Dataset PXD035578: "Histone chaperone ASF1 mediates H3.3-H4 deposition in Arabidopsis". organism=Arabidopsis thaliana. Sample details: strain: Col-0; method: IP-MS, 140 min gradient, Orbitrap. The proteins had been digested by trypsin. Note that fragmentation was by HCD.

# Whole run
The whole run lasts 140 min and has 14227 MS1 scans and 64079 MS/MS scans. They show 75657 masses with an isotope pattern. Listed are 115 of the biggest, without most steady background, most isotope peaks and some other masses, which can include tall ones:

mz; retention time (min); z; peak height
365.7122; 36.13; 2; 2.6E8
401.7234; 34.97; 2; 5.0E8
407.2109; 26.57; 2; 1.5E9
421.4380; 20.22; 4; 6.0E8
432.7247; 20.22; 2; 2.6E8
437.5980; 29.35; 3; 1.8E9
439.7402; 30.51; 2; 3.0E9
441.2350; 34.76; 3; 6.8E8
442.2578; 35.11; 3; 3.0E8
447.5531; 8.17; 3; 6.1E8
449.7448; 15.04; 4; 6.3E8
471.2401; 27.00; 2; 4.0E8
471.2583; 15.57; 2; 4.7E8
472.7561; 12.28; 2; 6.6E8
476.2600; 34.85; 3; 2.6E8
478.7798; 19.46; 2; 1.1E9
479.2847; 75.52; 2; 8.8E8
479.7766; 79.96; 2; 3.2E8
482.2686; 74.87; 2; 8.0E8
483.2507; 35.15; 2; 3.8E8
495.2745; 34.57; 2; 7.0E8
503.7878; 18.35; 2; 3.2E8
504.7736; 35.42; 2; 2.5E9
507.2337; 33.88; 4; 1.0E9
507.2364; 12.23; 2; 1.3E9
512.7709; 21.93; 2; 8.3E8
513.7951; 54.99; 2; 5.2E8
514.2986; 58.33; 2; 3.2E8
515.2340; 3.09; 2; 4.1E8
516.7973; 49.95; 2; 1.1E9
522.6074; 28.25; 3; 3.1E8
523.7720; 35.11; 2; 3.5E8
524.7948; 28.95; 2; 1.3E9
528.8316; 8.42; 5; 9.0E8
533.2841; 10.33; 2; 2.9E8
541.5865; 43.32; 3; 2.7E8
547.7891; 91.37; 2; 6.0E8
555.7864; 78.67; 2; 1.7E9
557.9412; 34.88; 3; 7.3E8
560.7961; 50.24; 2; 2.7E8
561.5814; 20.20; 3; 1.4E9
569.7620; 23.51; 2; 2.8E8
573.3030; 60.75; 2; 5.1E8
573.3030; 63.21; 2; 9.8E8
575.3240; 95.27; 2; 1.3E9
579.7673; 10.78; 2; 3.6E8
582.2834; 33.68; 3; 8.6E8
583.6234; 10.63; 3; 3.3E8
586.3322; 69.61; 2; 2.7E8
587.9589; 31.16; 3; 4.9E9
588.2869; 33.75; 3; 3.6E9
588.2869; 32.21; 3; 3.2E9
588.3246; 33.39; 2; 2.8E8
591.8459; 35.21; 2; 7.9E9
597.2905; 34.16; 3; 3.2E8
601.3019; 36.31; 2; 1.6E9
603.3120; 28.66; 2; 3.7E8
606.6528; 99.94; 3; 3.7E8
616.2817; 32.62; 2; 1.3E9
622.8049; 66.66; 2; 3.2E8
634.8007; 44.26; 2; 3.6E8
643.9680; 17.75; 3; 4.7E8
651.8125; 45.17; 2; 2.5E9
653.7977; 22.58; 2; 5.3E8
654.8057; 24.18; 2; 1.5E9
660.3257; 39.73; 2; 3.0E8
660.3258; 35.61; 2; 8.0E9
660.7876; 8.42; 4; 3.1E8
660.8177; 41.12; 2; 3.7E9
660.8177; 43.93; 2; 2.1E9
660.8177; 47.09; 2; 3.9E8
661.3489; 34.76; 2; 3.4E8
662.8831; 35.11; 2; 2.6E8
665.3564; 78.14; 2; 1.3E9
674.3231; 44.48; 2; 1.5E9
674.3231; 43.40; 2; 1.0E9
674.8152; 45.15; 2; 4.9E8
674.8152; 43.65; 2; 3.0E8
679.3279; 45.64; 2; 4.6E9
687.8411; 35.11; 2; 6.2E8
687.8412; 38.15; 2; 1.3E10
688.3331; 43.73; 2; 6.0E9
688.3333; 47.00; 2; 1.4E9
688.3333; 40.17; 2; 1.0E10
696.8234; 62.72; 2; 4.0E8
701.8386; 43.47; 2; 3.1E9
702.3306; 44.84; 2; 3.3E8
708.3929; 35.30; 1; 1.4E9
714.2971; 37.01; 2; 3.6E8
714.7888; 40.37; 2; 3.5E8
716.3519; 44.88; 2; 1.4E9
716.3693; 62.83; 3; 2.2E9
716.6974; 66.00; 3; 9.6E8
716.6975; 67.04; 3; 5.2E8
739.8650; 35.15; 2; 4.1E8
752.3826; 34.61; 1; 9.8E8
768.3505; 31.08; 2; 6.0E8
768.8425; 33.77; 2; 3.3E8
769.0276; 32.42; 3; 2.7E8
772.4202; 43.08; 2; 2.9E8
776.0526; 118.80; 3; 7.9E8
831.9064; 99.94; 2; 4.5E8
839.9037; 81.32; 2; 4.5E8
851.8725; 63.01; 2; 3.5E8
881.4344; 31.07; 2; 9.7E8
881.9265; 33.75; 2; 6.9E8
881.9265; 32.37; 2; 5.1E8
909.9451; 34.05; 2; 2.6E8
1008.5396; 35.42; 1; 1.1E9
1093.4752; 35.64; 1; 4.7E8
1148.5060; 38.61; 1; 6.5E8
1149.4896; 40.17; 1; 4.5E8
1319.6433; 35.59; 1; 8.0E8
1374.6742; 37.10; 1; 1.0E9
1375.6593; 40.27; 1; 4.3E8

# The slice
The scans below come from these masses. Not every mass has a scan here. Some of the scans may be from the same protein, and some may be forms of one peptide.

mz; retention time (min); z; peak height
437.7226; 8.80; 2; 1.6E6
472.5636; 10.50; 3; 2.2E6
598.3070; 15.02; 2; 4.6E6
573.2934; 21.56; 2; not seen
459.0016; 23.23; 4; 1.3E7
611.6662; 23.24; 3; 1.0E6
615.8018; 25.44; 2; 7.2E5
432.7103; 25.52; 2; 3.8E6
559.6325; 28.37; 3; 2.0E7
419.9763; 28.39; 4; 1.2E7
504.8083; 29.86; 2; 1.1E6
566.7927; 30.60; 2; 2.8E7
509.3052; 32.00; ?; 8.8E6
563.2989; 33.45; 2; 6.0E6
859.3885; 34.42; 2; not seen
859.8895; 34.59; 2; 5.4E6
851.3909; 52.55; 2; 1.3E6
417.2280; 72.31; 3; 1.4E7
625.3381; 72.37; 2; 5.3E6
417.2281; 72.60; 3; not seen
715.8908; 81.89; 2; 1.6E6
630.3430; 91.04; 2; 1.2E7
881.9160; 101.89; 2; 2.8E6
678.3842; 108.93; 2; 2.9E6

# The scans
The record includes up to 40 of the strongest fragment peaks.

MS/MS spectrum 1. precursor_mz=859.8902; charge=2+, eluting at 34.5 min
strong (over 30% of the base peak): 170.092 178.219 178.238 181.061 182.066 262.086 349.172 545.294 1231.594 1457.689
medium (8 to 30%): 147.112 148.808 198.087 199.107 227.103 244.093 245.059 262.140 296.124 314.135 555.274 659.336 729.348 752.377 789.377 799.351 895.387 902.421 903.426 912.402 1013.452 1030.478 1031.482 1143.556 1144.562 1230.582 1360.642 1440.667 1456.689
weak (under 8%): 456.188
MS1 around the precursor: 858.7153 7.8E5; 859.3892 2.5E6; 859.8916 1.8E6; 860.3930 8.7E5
Ranked matches:
#1 NM[+15.9949]PESLQNENPVSDK as its M+1 isotope: very strong
Fragment annotation: y1 = 147.112; b2-CH4SO = 198.087; b2-NH3 = 245.059; b2 = 262.086; y2 = 262.140; PES-H2O internal = 296.124; PES internal = 314.135; y3 = 349.172; y5 = 545.294; PESLQ internal = 555.274; y6 = 659.336; y8 = 902.421; y8 isotope = 903.426; y9-NH3 = 1013.452; y9 = 1030.478; y9 isotope = 1031.482; y10 = 1143.556; y10 isotope = 1144.562; y13 = 1456.689; y13 isotope = 1457.689

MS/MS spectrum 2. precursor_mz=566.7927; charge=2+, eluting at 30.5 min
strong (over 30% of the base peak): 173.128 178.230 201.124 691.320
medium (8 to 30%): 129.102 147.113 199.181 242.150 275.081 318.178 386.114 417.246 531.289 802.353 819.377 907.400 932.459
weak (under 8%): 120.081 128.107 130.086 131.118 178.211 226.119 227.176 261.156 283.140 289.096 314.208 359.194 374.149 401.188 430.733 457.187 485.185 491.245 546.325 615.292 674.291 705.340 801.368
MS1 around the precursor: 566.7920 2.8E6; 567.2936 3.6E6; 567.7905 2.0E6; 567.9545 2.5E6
Ranked matches:
#1 SILQC[+57.0215]NVGNK: very strong
Fragment annotation: y1-H2O = 129.102; y1-NH3 = 130.086; y1 = 147.113; a2 = 173.128; IL-CO internal = 199.181; b2 = 201.124; IL internal = 227.176; LQ internal = 242.150; y2 = 261.156; C[+57.0215]N internal = 275.081; QC[+57.0215] internal = 289.096; b3 = 314.208; y3 = 318.178; C[+57.0215]NV internal = 374.149; y4 = 417.246; y5 = 531.289; y6-NH3 = 674.291; y6 = 691.320; y7-NH3 = 802.353; y7 = 819.377; y8 = 932.459

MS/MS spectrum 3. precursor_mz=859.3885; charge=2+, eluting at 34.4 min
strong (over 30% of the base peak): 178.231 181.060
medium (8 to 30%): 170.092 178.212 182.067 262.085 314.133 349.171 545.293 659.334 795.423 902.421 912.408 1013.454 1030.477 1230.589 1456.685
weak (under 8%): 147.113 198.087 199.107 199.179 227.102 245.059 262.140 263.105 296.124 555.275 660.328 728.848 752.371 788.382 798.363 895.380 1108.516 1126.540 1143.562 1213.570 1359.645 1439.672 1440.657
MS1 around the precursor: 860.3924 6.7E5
Ranked matches:
#1 NM[+15.9949]PESLQNENPVSDK: very strong
Fragment annotation: y1 = 147.113; b2-CH4SO = 198.087; PE-CO internal = 199.107; PE internal = 227.102; b2-NH3 = 245.059; b2 = 262.085; y2 = 262.140; PES-H2O internal = 296.124; PES internal = 314.133; y3 = 349.171; y5 = 545.293; PESLQ internal = 555.275; y6 = 659.334; y13 2+ = 728.848; y7 = 788.382; y8 = 902.421; y9-NH3 = 1013.454; y9 = 1030.477; y10-NH3 = 1126.540; y10 = 1143.562; y11-NH3 = 1213.570; y11 = 1230.589; y12 = 1359.645; y13-NH3 = 1439.672; y13 = 1456.685

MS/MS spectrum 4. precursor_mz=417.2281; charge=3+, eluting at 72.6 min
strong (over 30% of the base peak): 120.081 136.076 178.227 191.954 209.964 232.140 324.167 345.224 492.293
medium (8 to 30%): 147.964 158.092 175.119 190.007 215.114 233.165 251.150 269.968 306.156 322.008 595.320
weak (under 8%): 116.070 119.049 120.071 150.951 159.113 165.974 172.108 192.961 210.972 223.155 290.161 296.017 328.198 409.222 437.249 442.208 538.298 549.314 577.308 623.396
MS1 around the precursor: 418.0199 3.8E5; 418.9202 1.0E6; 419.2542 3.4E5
Ranked matches:
#1 SVHLTGYFLGR: very strong
Fragment annotation: imm(F) = 120.081; imm(Y) = 136.076; y1-NH3 = 158.092; a2 = 159.113; y1 = 175.119; y2-NH3 = 215.114; HL-CO internal = 223.155; y2 = 232.140; HL internal = 251.150; b3-H2O = 306.156; b3 = 324.167; y3-NH3 = 328.198; y3 = 345.224; HLTG internal = 409.222; b4 = 437.249; y4 = 492.293; b5 = 538.298; b6-H2O = 577.308; b6 = 595.320

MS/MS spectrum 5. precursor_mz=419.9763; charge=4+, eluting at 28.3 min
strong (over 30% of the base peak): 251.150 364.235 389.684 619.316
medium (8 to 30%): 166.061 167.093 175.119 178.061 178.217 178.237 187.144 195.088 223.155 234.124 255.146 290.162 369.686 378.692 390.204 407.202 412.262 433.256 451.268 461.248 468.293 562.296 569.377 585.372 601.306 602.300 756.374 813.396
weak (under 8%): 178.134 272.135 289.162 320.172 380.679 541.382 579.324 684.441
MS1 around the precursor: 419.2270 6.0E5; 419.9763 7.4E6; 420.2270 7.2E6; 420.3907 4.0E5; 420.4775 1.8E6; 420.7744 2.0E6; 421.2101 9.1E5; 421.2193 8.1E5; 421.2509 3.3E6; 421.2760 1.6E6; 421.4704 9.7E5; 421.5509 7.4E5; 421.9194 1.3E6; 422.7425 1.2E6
Ranked matches:
#1 LHLSQATLGHGTATNR: very strong
Fragment annotation: GH-CO internal = 167.093; y1 = 175.119; GH internal = 195.088; a2 = 223.155; b2 = 251.150; y2-NH3 = 272.135; y2 = 289.162; b3 = 364.235; y7-H2O 2+ = 369.686; y7 2+ = 378.692; y8 2+ = 407.202; b4-H2O = 433.256; b4 = 451.268; y4 = 461.248; y5 = 562.296; b5 = 579.324; y6-H2O = 601.306; y6 = 619.316; y7 = 756.374; y8 = 813.396

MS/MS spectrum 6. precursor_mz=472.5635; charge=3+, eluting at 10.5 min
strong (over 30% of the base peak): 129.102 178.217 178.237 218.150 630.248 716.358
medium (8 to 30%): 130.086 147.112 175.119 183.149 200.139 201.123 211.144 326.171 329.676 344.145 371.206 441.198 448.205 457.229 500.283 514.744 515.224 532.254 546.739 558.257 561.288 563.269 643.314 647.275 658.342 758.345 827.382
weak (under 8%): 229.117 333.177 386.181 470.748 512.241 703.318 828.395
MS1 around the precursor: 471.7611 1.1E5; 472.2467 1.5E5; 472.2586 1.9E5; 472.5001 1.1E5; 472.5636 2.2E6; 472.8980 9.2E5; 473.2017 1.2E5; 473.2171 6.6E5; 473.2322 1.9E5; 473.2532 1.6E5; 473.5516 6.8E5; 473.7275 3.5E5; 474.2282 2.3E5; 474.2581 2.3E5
Ranked matches:
#1 DNREDKPLDDAK: very strong
Fragment annotation: y1-H2O = 129.102; y1-NH3 = 130.086; y1 = 147.112; y2-H2O = 200.139; y2-NH3 = 201.123; y2 = 218.150; PLD internal = 326.171; y6 2+ = 329.676; y3 = 333.177; LDD internal = 344.145; b3 = 386.181; PLDD internal = 441.198; y4 = 448.205; b4 = 515.224; y5 = 561.288; b5 = 630.248; y6 = 658.342; b6 = 758.345

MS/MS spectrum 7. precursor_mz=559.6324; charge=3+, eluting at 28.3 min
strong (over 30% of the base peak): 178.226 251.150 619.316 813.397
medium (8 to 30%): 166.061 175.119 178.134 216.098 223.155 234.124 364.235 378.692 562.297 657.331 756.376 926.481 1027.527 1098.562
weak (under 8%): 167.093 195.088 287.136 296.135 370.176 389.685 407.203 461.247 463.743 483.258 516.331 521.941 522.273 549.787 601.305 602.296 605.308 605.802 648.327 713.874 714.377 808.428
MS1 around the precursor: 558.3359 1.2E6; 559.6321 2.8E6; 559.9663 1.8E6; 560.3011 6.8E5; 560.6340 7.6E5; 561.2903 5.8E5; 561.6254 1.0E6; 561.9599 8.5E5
The same neutral mass as scan 5, in a different charge state and at about the same time. The peaks in common include that scan's y1, y4, y5, y6, y7, y7 2+, y8 and y8 2+.
Ranked matches:
#1 LHLSQATLGHGTATNR: very strong
Fragment annotation: GH-CO internal = 167.093; y1 = 175.119; GH internal = 195.088; SQ internal = 216.098; a2 = 223.155; b2 = 251.150; SQA internal = 287.136; HGT internal = 296.135; b3 = 364.235; y7-NH3 2+ = 370.176; y7 2+ = 378.692; y8 2+ = 407.203; y4 = 461.247; y9 2+ = 463.743; y15 3+ = 521.941; y15 3+ isotope = 522.273; y11 2+ = 549.787; y5 = 562.297; y6-H2O = 601.305; y12-NH3 2+ = 605.308; y6 = 619.316; y13-H2O 2+ = 648.327; y13 2+ = 657.331; y14 2+ = 713.874; y14 2+ isotope = 714.377; y7 = 756.376; y8 = 813.397; y9 = 926.481; y10 = 1027.527; y11 = 1098.562

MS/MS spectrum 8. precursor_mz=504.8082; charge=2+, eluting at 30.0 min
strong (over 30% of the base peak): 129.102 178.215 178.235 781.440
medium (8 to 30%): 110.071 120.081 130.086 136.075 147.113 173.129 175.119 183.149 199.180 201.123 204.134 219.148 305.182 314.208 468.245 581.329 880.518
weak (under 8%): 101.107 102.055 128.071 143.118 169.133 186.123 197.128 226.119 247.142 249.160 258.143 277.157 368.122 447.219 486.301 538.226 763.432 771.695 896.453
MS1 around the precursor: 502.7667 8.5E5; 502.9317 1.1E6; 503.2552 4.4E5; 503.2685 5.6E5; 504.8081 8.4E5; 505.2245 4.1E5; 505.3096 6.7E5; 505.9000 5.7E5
Ranked matches:
#1 KVSILYTGK: very strong
Fragment annotation: a1 = 101.107; y1-H2O = 129.102; y1-NH3 = 130.086; imm(Y) = 136.075; y1 = 147.113; y2-H2O = 186.123; y2 = 204.134; y3 = 305.182; SIL internal = 314.208; y4 = 468.245; y5 = 581.329; y7-H2O = 763.432; y7 = 781.440; y8 = 880.518

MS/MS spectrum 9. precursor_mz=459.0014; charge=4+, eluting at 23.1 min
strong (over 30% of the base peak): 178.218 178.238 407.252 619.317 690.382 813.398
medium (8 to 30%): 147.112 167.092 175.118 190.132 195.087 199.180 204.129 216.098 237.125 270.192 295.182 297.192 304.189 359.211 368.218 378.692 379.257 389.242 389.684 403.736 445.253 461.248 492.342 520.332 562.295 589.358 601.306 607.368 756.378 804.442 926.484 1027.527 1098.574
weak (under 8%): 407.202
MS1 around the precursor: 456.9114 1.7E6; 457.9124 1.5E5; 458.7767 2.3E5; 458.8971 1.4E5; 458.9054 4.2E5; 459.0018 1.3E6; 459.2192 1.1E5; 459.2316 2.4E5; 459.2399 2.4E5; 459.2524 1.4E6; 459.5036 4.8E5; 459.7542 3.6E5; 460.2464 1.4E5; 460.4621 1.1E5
Relative to scan 5, the neutral mass is about 156.10 Da heavier. Shared peaks include that scan's y1, y4, y5, y6, y7, y7 2+, y8 and y8 2+. Shifted by that mass: scan 5's b2 to 407.252 (b3 here), b3 to 520.332 (b4 here), b4 to 607.368 (b5 here).
Ranked matches:
#1 RLHLSQATLGHGTATNR: very strong
Fragment annotation: GH-CO internal = 167.092; y1 = 175.118; GH internal = 195.087; b3 2+ = 204.129; SQ internal = 216.098; b2 = 270.192; b5-H2O 2+ = 295.182; b5 2+ = 304.189; b6-H2O 2+ = 359.211; b6 2+ = 368.218; y7 2+ = 378.692; a3 = 379.257; b3-H2O = 389.242; b7 2+ = 403.736; y8 2+ = 407.202; b3 = 407.252; b8-H2O 2+ = 445.253; y4 = 461.248; a4 = 492.342; b4 = 520.332; y5 = 562.295; b5-H2O = 589.358; y6-H2O = 601.306; b5 = 607.368; y6 = 619.317; y7 = 756.378; y8 = 813.398; y9 = 926.484; y10 = 1027.527; y11 = 1098.574

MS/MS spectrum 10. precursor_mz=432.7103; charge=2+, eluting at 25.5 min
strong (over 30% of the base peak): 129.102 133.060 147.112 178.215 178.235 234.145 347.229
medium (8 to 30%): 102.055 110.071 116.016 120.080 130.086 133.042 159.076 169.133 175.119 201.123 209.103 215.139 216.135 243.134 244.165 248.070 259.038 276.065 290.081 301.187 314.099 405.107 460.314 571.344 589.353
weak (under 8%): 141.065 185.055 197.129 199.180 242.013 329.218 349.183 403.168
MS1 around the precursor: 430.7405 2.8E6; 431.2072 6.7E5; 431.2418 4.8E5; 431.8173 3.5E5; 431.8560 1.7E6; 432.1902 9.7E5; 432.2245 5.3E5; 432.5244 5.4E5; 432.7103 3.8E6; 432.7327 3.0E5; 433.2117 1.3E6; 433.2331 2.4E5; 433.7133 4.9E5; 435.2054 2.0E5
Ranked matches:
#1 DC[+57.0215]EILSK: very strong
Fragment annotation: imm(E) = 102.055; y1-H2O = 129.102; y1-NH3 = 130.086; imm(C(cam)) = 133.042; y1 = 147.112; y2-H2O = 216.135; y2 = 234.145; a2 = 248.070; b2 = 276.065; y3-H2O = 329.218; y3 = 347.229; b3 = 405.107; y4 = 460.314; y5-H2O = 571.344; y5 = 589.353

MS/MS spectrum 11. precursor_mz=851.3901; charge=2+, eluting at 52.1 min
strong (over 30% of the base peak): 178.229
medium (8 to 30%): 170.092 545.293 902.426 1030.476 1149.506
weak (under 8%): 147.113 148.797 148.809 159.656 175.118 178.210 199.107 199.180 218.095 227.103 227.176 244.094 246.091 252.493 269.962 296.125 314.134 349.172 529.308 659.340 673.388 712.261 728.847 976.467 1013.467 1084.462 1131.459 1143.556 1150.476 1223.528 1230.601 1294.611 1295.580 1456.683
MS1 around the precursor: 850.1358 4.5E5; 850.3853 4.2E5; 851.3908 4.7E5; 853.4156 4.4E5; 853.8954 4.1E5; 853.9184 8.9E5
Compared with scan 3, the neutral mass is about 16.00 Da lighter. Recurring here: that scan's y5, y6, y8, y9, y10, y11, y13 and y13 2+. Moved by the same mass: scan 3's b2 to 246.091.
Ranked matches:
#1 NMPESLQNENPVSDK: very strong
Fragment annotation: y1 = 147.113; a2 = 218.095; b2 = 246.091; PES-H2O internal = 296.125; PES internal = 314.134; y3 = 349.172; y5 = 545.293; y6 = 659.340; y13 2+ = 728.847; y8 = 902.426; y9-NH3 = 1013.467; y9 = 1030.476; y10 = 1143.556; y11 = 1230.601; y13 = 1456.683

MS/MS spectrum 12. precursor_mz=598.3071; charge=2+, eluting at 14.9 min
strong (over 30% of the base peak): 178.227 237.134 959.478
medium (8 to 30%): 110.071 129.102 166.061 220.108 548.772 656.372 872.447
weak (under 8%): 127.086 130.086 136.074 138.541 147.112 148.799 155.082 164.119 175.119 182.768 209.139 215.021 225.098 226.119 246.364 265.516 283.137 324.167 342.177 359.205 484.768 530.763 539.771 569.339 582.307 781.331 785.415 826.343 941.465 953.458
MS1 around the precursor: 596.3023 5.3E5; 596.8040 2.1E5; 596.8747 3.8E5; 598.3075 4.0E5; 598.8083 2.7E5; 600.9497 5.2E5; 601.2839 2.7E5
Ranked matches:
#1 VHSSESPLPSR: very strong
Fragment annotation: imm(H) = 110.071; y1 = 175.119; a2 = 209.139; HS internal = 225.098; b2 = 237.134; b3 = 324.167; y3-NH3 = 342.177; y3 = 359.205; y10-H2O 2+ = 539.771; y10 2+ = 548.772; y5 = 569.339; y6 = 656.372; y7 = 785.415; y8 = 872.447; y9-H2O = 941.465; y9 = 959.478

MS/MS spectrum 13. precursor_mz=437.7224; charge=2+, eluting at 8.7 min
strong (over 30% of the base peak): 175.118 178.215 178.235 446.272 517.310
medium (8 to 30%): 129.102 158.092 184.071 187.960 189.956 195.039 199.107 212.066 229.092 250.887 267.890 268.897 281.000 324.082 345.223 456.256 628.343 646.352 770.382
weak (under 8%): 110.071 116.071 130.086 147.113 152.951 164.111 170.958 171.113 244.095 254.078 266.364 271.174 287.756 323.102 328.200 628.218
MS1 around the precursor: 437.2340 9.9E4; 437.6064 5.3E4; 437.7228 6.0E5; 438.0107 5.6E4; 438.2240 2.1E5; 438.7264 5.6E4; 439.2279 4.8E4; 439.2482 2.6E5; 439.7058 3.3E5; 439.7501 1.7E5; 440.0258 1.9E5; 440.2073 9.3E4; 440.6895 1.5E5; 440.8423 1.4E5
Ranked matches:
#1 NNEATGIR: very strong
Fragment annotation: y1-NH3 = 158.092; y1 = 175.118; b2-NH3 = 212.066; b2 = 229.092; y2-NH3 = 271.174; y3-NH3 = 328.200; y3 = 345.223; y4 = 446.272; y5 = 517.310; y6-H2O = 628.343; y6 = 646.352

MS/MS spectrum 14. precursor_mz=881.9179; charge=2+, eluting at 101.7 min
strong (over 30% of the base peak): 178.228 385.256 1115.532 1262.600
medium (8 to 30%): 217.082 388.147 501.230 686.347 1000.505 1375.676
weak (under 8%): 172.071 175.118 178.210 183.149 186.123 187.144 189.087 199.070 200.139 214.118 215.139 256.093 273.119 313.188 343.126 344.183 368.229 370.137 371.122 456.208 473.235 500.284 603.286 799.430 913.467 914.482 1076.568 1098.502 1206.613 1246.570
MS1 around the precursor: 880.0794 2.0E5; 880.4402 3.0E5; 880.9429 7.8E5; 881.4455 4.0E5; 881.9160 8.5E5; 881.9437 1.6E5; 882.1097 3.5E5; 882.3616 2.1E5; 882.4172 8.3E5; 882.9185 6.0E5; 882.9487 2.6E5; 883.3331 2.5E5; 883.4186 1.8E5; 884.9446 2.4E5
Ranked matches:
#1 DTGNLFDSNLGEDPLR: very strong
Fragment annotation: GN internal = 172.071; y1 = 175.118; a2 = 189.087; b2-H2O = 199.070; b2 = 217.082; b3-H2O = 256.093; TGN internal = 273.119; y3-NH3 = 368.229; b4-H2O = 370.137; b4-NH3 = 371.122; y3 = 385.256; b4 = 388.147; a5 = 473.235; y4 = 500.284; b5 = 501.230; y6 = 686.347; y7 = 799.430; y8 = 913.467; y9 = 1000.505; y10-NH3 = 1098.502; y10 = 1115.532; y11 = 1262.600; y12 = 1375.676

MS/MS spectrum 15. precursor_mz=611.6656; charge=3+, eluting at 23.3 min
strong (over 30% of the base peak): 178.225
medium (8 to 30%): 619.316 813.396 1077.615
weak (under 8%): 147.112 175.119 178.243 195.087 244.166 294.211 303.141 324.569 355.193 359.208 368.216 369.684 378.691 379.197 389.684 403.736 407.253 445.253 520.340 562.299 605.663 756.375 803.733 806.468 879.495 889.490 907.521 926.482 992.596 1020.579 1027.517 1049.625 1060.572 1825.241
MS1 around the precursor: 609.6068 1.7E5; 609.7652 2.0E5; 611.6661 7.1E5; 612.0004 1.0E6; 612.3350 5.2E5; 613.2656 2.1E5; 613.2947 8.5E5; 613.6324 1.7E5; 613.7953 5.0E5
The same neutral mass as scan 9, in a different charge state and at about the same time. Shared peaks include scan 9's y1, y5, y6, y7, y7 2+, y8, y9 and y10.
Ranked matches:
#1 RLHLSQATLGHGTATNR: very strong
Fragment annotation: y1 = 175.119; GH internal = 195.087; b6-H2O 2+ = 359.208; b6 2+ = 368.216; y7-H2O 2+ = 369.684; y7 2+ = 378.691; b7 2+ = 403.736; b3 = 407.253; b8-H2O 2+ = 445.253; b4 = 520.340; y5 = 562.299; precursor-H2O 3+ = 605.663; y6 = 619.316; y7 = 756.375; b7 = 806.468; y8 = 813.396; b8-H2O = 889.490; b8 = 907.521; y9 = 926.482; y10 = 1027.517; a10 = 1049.625; b10 = 1077.615

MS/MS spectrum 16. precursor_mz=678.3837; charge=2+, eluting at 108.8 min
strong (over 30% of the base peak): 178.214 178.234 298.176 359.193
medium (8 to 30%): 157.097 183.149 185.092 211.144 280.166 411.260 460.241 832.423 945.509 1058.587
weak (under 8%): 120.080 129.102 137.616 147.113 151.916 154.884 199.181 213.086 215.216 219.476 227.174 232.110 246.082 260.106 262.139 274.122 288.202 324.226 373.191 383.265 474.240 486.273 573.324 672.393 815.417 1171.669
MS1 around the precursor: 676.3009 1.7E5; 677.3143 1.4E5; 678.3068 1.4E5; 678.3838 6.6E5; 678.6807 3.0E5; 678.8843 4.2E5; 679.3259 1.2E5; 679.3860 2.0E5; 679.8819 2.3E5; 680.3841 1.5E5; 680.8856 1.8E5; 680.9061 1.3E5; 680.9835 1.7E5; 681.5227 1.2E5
Ranked matches:
#1 SPLLLC[+57.0215]VLTPDK: very strong
Fragment annotation: y1-H2O = 129.102; y1 = 147.113; a2 = 157.097; PL-CO internal = 183.149; b2 = 185.092; LL-CO internal = 199.181; PL internal = 211.144; PD internal = 213.086; LL internal = 227.174; C[+57.0215]V-CO internal = 232.110; C[+57.0215]V internal = 260.106; y2 = 262.139; LC[+57.0215] internal = 274.122; b3-H2O = 280.166; b3 = 298.176; PLL internal = 324.226; y3 = 359.193; LC[+57.0215]V internal = 373.191; a4 = 383.265; b4 = 411.260; y4 = 460.241; C[+57.0215]VLT internal = 474.240; LLC[+57.0215]V internal = 486.273; y5 = 573.324; y6 = 672.393; y7 = 832.423; y8 = 945.509; y9 = 1058.587; y10 = 1171.669

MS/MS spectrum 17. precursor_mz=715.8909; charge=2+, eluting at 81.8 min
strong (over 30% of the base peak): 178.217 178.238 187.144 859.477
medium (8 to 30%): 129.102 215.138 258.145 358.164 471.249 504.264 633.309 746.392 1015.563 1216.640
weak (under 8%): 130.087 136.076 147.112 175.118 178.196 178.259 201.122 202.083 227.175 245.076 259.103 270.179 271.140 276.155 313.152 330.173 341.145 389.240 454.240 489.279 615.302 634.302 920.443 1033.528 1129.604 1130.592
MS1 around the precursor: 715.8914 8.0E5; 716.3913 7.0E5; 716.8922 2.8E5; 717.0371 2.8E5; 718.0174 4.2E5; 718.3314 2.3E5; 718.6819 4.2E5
Ranked matches:
#1 TLSNGVIIEDIEK: very strong
Fragment annotation: y1-H2O = 129.102; y1-NH3 = 130.087; y1 = 147.112; a2 = 187.144; LS internal = 201.122; SN internal = 202.083; b2 = 215.138; II internal = 227.175; ED internal = 245.076; y2-H2O = 258.145; SNG internal = 259.103; GVI internal = 270.179; NGV internal = 271.140; y2 = 276.155; y3 = 389.240; y4 = 504.264; y5-H2O = 615.302; y5 = 633.309; y6 = 746.392; y7 = 859.477; y9 = 1015.563; y10 = 1129.604; y11 = 1216.640

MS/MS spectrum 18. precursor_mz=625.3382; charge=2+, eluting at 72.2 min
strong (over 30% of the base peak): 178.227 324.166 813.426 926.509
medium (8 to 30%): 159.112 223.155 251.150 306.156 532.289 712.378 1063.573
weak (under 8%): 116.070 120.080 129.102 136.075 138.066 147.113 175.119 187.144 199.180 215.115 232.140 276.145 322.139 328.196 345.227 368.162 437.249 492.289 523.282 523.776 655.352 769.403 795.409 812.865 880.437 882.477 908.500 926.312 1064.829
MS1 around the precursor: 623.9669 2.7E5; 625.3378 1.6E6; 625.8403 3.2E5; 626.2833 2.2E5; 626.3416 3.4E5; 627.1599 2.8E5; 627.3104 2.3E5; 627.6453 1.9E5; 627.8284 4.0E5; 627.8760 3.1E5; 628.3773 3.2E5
The same neutral mass as scan 4, at another charge and at about the same time. Recurring here: that scan's b3, b4, y1, y2, y3 and y4.
Ranked matches:
#1 SVHLTGYFLGR: very strong
Fragment annotation: imm(F) = 120.080; imm(Y) = 136.075; a2 = 159.112; y1 = 175.119; y2-NH3 = 215.115; HL-CO internal = 223.155; y2 = 232.140; HL internal = 251.150; b3-H2O = 306.156; TGY internal = 322.139; b3 = 324.166; y3-NH3 = 328.196; y3 = 345.227; GYF internal = 368.162; b4 = 437.249; y4 = 492.289; y9-H2O 2+ = 523.282; y9-NH3 2+ = 523.776; y9 2+ = 532.289; y5 = 655.352; y6 = 712.378; y7-H2O = 795.409; y7 = 813.426; y8-H2O = 908.500; y8 = 926.509; y9 = 1063.573

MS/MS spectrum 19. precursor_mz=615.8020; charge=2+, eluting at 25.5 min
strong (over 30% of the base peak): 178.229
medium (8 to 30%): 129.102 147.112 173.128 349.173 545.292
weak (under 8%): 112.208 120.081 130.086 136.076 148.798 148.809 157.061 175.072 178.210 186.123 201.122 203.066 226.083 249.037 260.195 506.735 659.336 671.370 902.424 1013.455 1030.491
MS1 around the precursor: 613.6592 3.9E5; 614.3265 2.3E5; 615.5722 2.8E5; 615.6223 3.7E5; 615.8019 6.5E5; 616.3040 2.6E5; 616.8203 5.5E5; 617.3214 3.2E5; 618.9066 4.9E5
Compared with scan 11, the neutral mass is about 471.18 Da lighter. The peaks in common include scan 11's y1, y3, y5, y6, y8 and y9.
Ranked matches:
#1 SLQNENPVSDK: very strong
Fragment annotation: y1-H2O = 129.102; y1-NH3 = 130.086; y1 = 147.112; a2 = 173.128; b2 = 201.122; y3 = 349.173; y9-H2O 2+ = 506.735; y5 = 545.292; y6 = 659.336; y8 = 902.424; y9-NH3 = 1013.455; y9 = 1030.491

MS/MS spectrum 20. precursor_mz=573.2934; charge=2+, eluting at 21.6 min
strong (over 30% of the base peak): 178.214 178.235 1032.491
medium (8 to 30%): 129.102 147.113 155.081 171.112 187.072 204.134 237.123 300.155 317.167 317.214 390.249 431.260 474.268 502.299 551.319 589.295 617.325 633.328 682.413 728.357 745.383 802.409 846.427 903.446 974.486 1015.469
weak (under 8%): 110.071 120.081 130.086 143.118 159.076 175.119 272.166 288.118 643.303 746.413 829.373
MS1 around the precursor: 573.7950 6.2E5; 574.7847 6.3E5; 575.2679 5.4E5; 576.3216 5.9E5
Ranked matches:
#1 IGETQDANLGK: very strong
Fragment annotation: y1-H2O = 129.102; y1-NH3 = 130.086; a2 = 143.118; y1 = 147.113; b2 = 171.112; y2 = 204.134; GET internal = 288.118; b3 = 300.155; y3 = 317.214; y4 = 431.260; y5 = 502.299; y6 = 617.325; y7-NH3 = 728.357; y7 = 745.383; b8 = 829.373; y8 = 846.427; y10-NH3 = 1015.469; y10 = 1032.491

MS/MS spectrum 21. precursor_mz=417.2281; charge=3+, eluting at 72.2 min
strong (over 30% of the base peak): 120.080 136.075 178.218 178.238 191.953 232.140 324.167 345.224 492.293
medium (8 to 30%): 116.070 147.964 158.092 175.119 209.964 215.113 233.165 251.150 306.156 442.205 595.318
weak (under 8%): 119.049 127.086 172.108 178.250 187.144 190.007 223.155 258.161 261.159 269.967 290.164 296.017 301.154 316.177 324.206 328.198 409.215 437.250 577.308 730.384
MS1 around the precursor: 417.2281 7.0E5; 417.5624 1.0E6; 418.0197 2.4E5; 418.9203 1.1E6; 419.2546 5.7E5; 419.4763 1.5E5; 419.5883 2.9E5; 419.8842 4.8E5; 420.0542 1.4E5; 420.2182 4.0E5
Same precursor as scan 4 and at about the same time. Recurring here: that scan's b3, b4, b6, y1, y2, y3 and y4.
Ranked matches:
#1 SVHLTGYFLGR: very strong
Fragment annotation: imm(F) = 120.080; imm(Y) = 136.075; y1-NH3 = 158.092; y1 = 175.119; y2-NH3 = 215.113; HL-CO internal = 223.155; y2 = 232.140; FL-CO internal = 233.165; HL internal = 251.150; FL internal = 261.159; b3-H2O = 306.156; b3 = 324.167; y3-NH3 = 328.198; y3 = 345.224; b4 = 437.250; y4 = 492.293; b6-H2O = 577.308; b6 = 595.318

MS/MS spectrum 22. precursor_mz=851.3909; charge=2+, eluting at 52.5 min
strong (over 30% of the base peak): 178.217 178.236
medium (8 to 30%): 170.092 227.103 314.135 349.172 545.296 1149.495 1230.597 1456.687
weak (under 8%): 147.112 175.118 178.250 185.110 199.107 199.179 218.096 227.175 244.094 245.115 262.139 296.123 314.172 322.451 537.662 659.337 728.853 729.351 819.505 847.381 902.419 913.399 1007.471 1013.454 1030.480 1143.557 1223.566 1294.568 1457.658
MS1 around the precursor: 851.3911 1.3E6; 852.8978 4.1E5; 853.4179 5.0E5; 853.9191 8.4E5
Same precursor as scan 11 and at about the same time. Recurring here: scan 11's y5, y6, y8, y9, y10, y11, y13 and y13 2+.
Ranked matches:
#1 NMPESLQNENPVSDK: very strong
Fragment annotation: y1 = 147.112; a2 = 218.096; y2-NH3 = 245.115; y2 = 262.139; PES-H2O internal = 296.123; PES internal = 314.135; y3 = 349.172; y5 = 545.296; y6 = 659.337; y13 2+ = 728.853; y13 2+ isotope = 729.351; y8 = 902.419; y9-NH3 = 1013.454; y9 = 1030.480; y10 = 1143.557; y11 = 1230.597; y13 = 1456.687

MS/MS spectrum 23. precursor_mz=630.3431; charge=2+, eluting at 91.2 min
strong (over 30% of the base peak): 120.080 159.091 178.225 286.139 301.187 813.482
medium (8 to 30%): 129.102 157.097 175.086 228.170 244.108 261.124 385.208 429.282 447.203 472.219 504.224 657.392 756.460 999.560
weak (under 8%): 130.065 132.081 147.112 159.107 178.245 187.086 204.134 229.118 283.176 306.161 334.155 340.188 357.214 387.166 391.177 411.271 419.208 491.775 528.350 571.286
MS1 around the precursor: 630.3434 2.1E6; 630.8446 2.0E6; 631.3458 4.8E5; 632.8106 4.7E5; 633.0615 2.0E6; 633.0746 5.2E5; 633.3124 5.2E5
Ranked matches:
#1 [+42.0106]-AFWGVEVKPGK: very strong
Fragment annotation: imm(F) = 120.080; y1-H2O = 129.102; y1 = 147.112; GV internal = 157.097; imm(W) = 159.091; y2 = 204.134; VK internal = 228.170; VE internal = 229.118; WG internal = 244.108; b2 = 261.124; y3-H2O = 283.176; GVE internal = 286.139; y3 = 301.187; FW-CO internal = 306.161; FW internal = 334.155; EVK internal = 357.214; GVEV internal = 385.208; FWG internal = 391.177; y4-H2O = 411.271; a3 = 419.208; y4 = 429.282; b3 = 447.203; WGVE internal = 472.219; y9-NH3 2+ = 491.775; b4 = 504.224; y5 = 528.350; y6 = 657.392; y7 = 756.460; y8 = 813.482; y9 = 999.560

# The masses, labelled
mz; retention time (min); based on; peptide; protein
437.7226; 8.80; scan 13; NNEATGIR; FKBP43
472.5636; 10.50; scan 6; DNREDKPLDDAK; FKBP43
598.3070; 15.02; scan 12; VHSSESPLPSR; FKBP43
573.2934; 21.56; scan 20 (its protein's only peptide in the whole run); IGETQDANLGK; LIG1 (rests on one peptide)
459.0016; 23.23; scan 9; RLHLSQATLGHGTATNR; FKBP43
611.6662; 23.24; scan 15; RLHLSQATLGHGTATNR; FKBP43
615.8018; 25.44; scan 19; SLQNENPVSDK; FKBP43
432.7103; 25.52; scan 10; DC[+57.0215]EILSK; FKBP43
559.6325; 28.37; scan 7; LHLSQATLGHGTATNR; FKBP43
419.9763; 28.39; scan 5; LHLSQATLGHGTATNR; FKBP43
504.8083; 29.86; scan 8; KVSILYTGK; FKBP43
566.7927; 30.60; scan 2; SILQC[+57.0215]NVGNK; FKBP43
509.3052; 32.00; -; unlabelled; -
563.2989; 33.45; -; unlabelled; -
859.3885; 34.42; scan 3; NM[+15.9949]PESLQNENPVSDK; FKBP43
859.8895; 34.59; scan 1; NM[+15.9949]PESLQNENPVSDK as its M+1 isotope; FKBP43
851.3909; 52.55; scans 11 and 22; NMPESLQNENPVSDK; FKBP43
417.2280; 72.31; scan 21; SVHLTGYFLGR; FKBP43
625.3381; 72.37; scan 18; SVHLTGYFLGR; FKBP43
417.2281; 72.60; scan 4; SVHLTGYFLGR; FKBP43
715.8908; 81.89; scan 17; TLSNGVIIEDIEK; FKBP43
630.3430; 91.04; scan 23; [+42.0106]-AFWGVEVKPGK; FKBP43
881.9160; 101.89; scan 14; DTGNLFDSNLGEDPLR; FKBP43
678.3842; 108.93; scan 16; SPLLLC[+57.0215]VLTPDK; FKBP43

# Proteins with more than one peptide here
- Scans 1, 2, 3, 4, 5, 6, 7, 8, 9, 10, 11, 12, 13, 14, 15, 16, 17, 18, 19, 21, 22 and 23: 15 peptides of Peptidyl-prolyl cis-trans isomerase FKBP43 (FKBP43, F4J9Q6). These scans cover residues 2-12, 18-64, 89-99, 219-229, 263-274, 281-287, 311-325, 388-400, 413-421 and 424-439 of its 499 residues.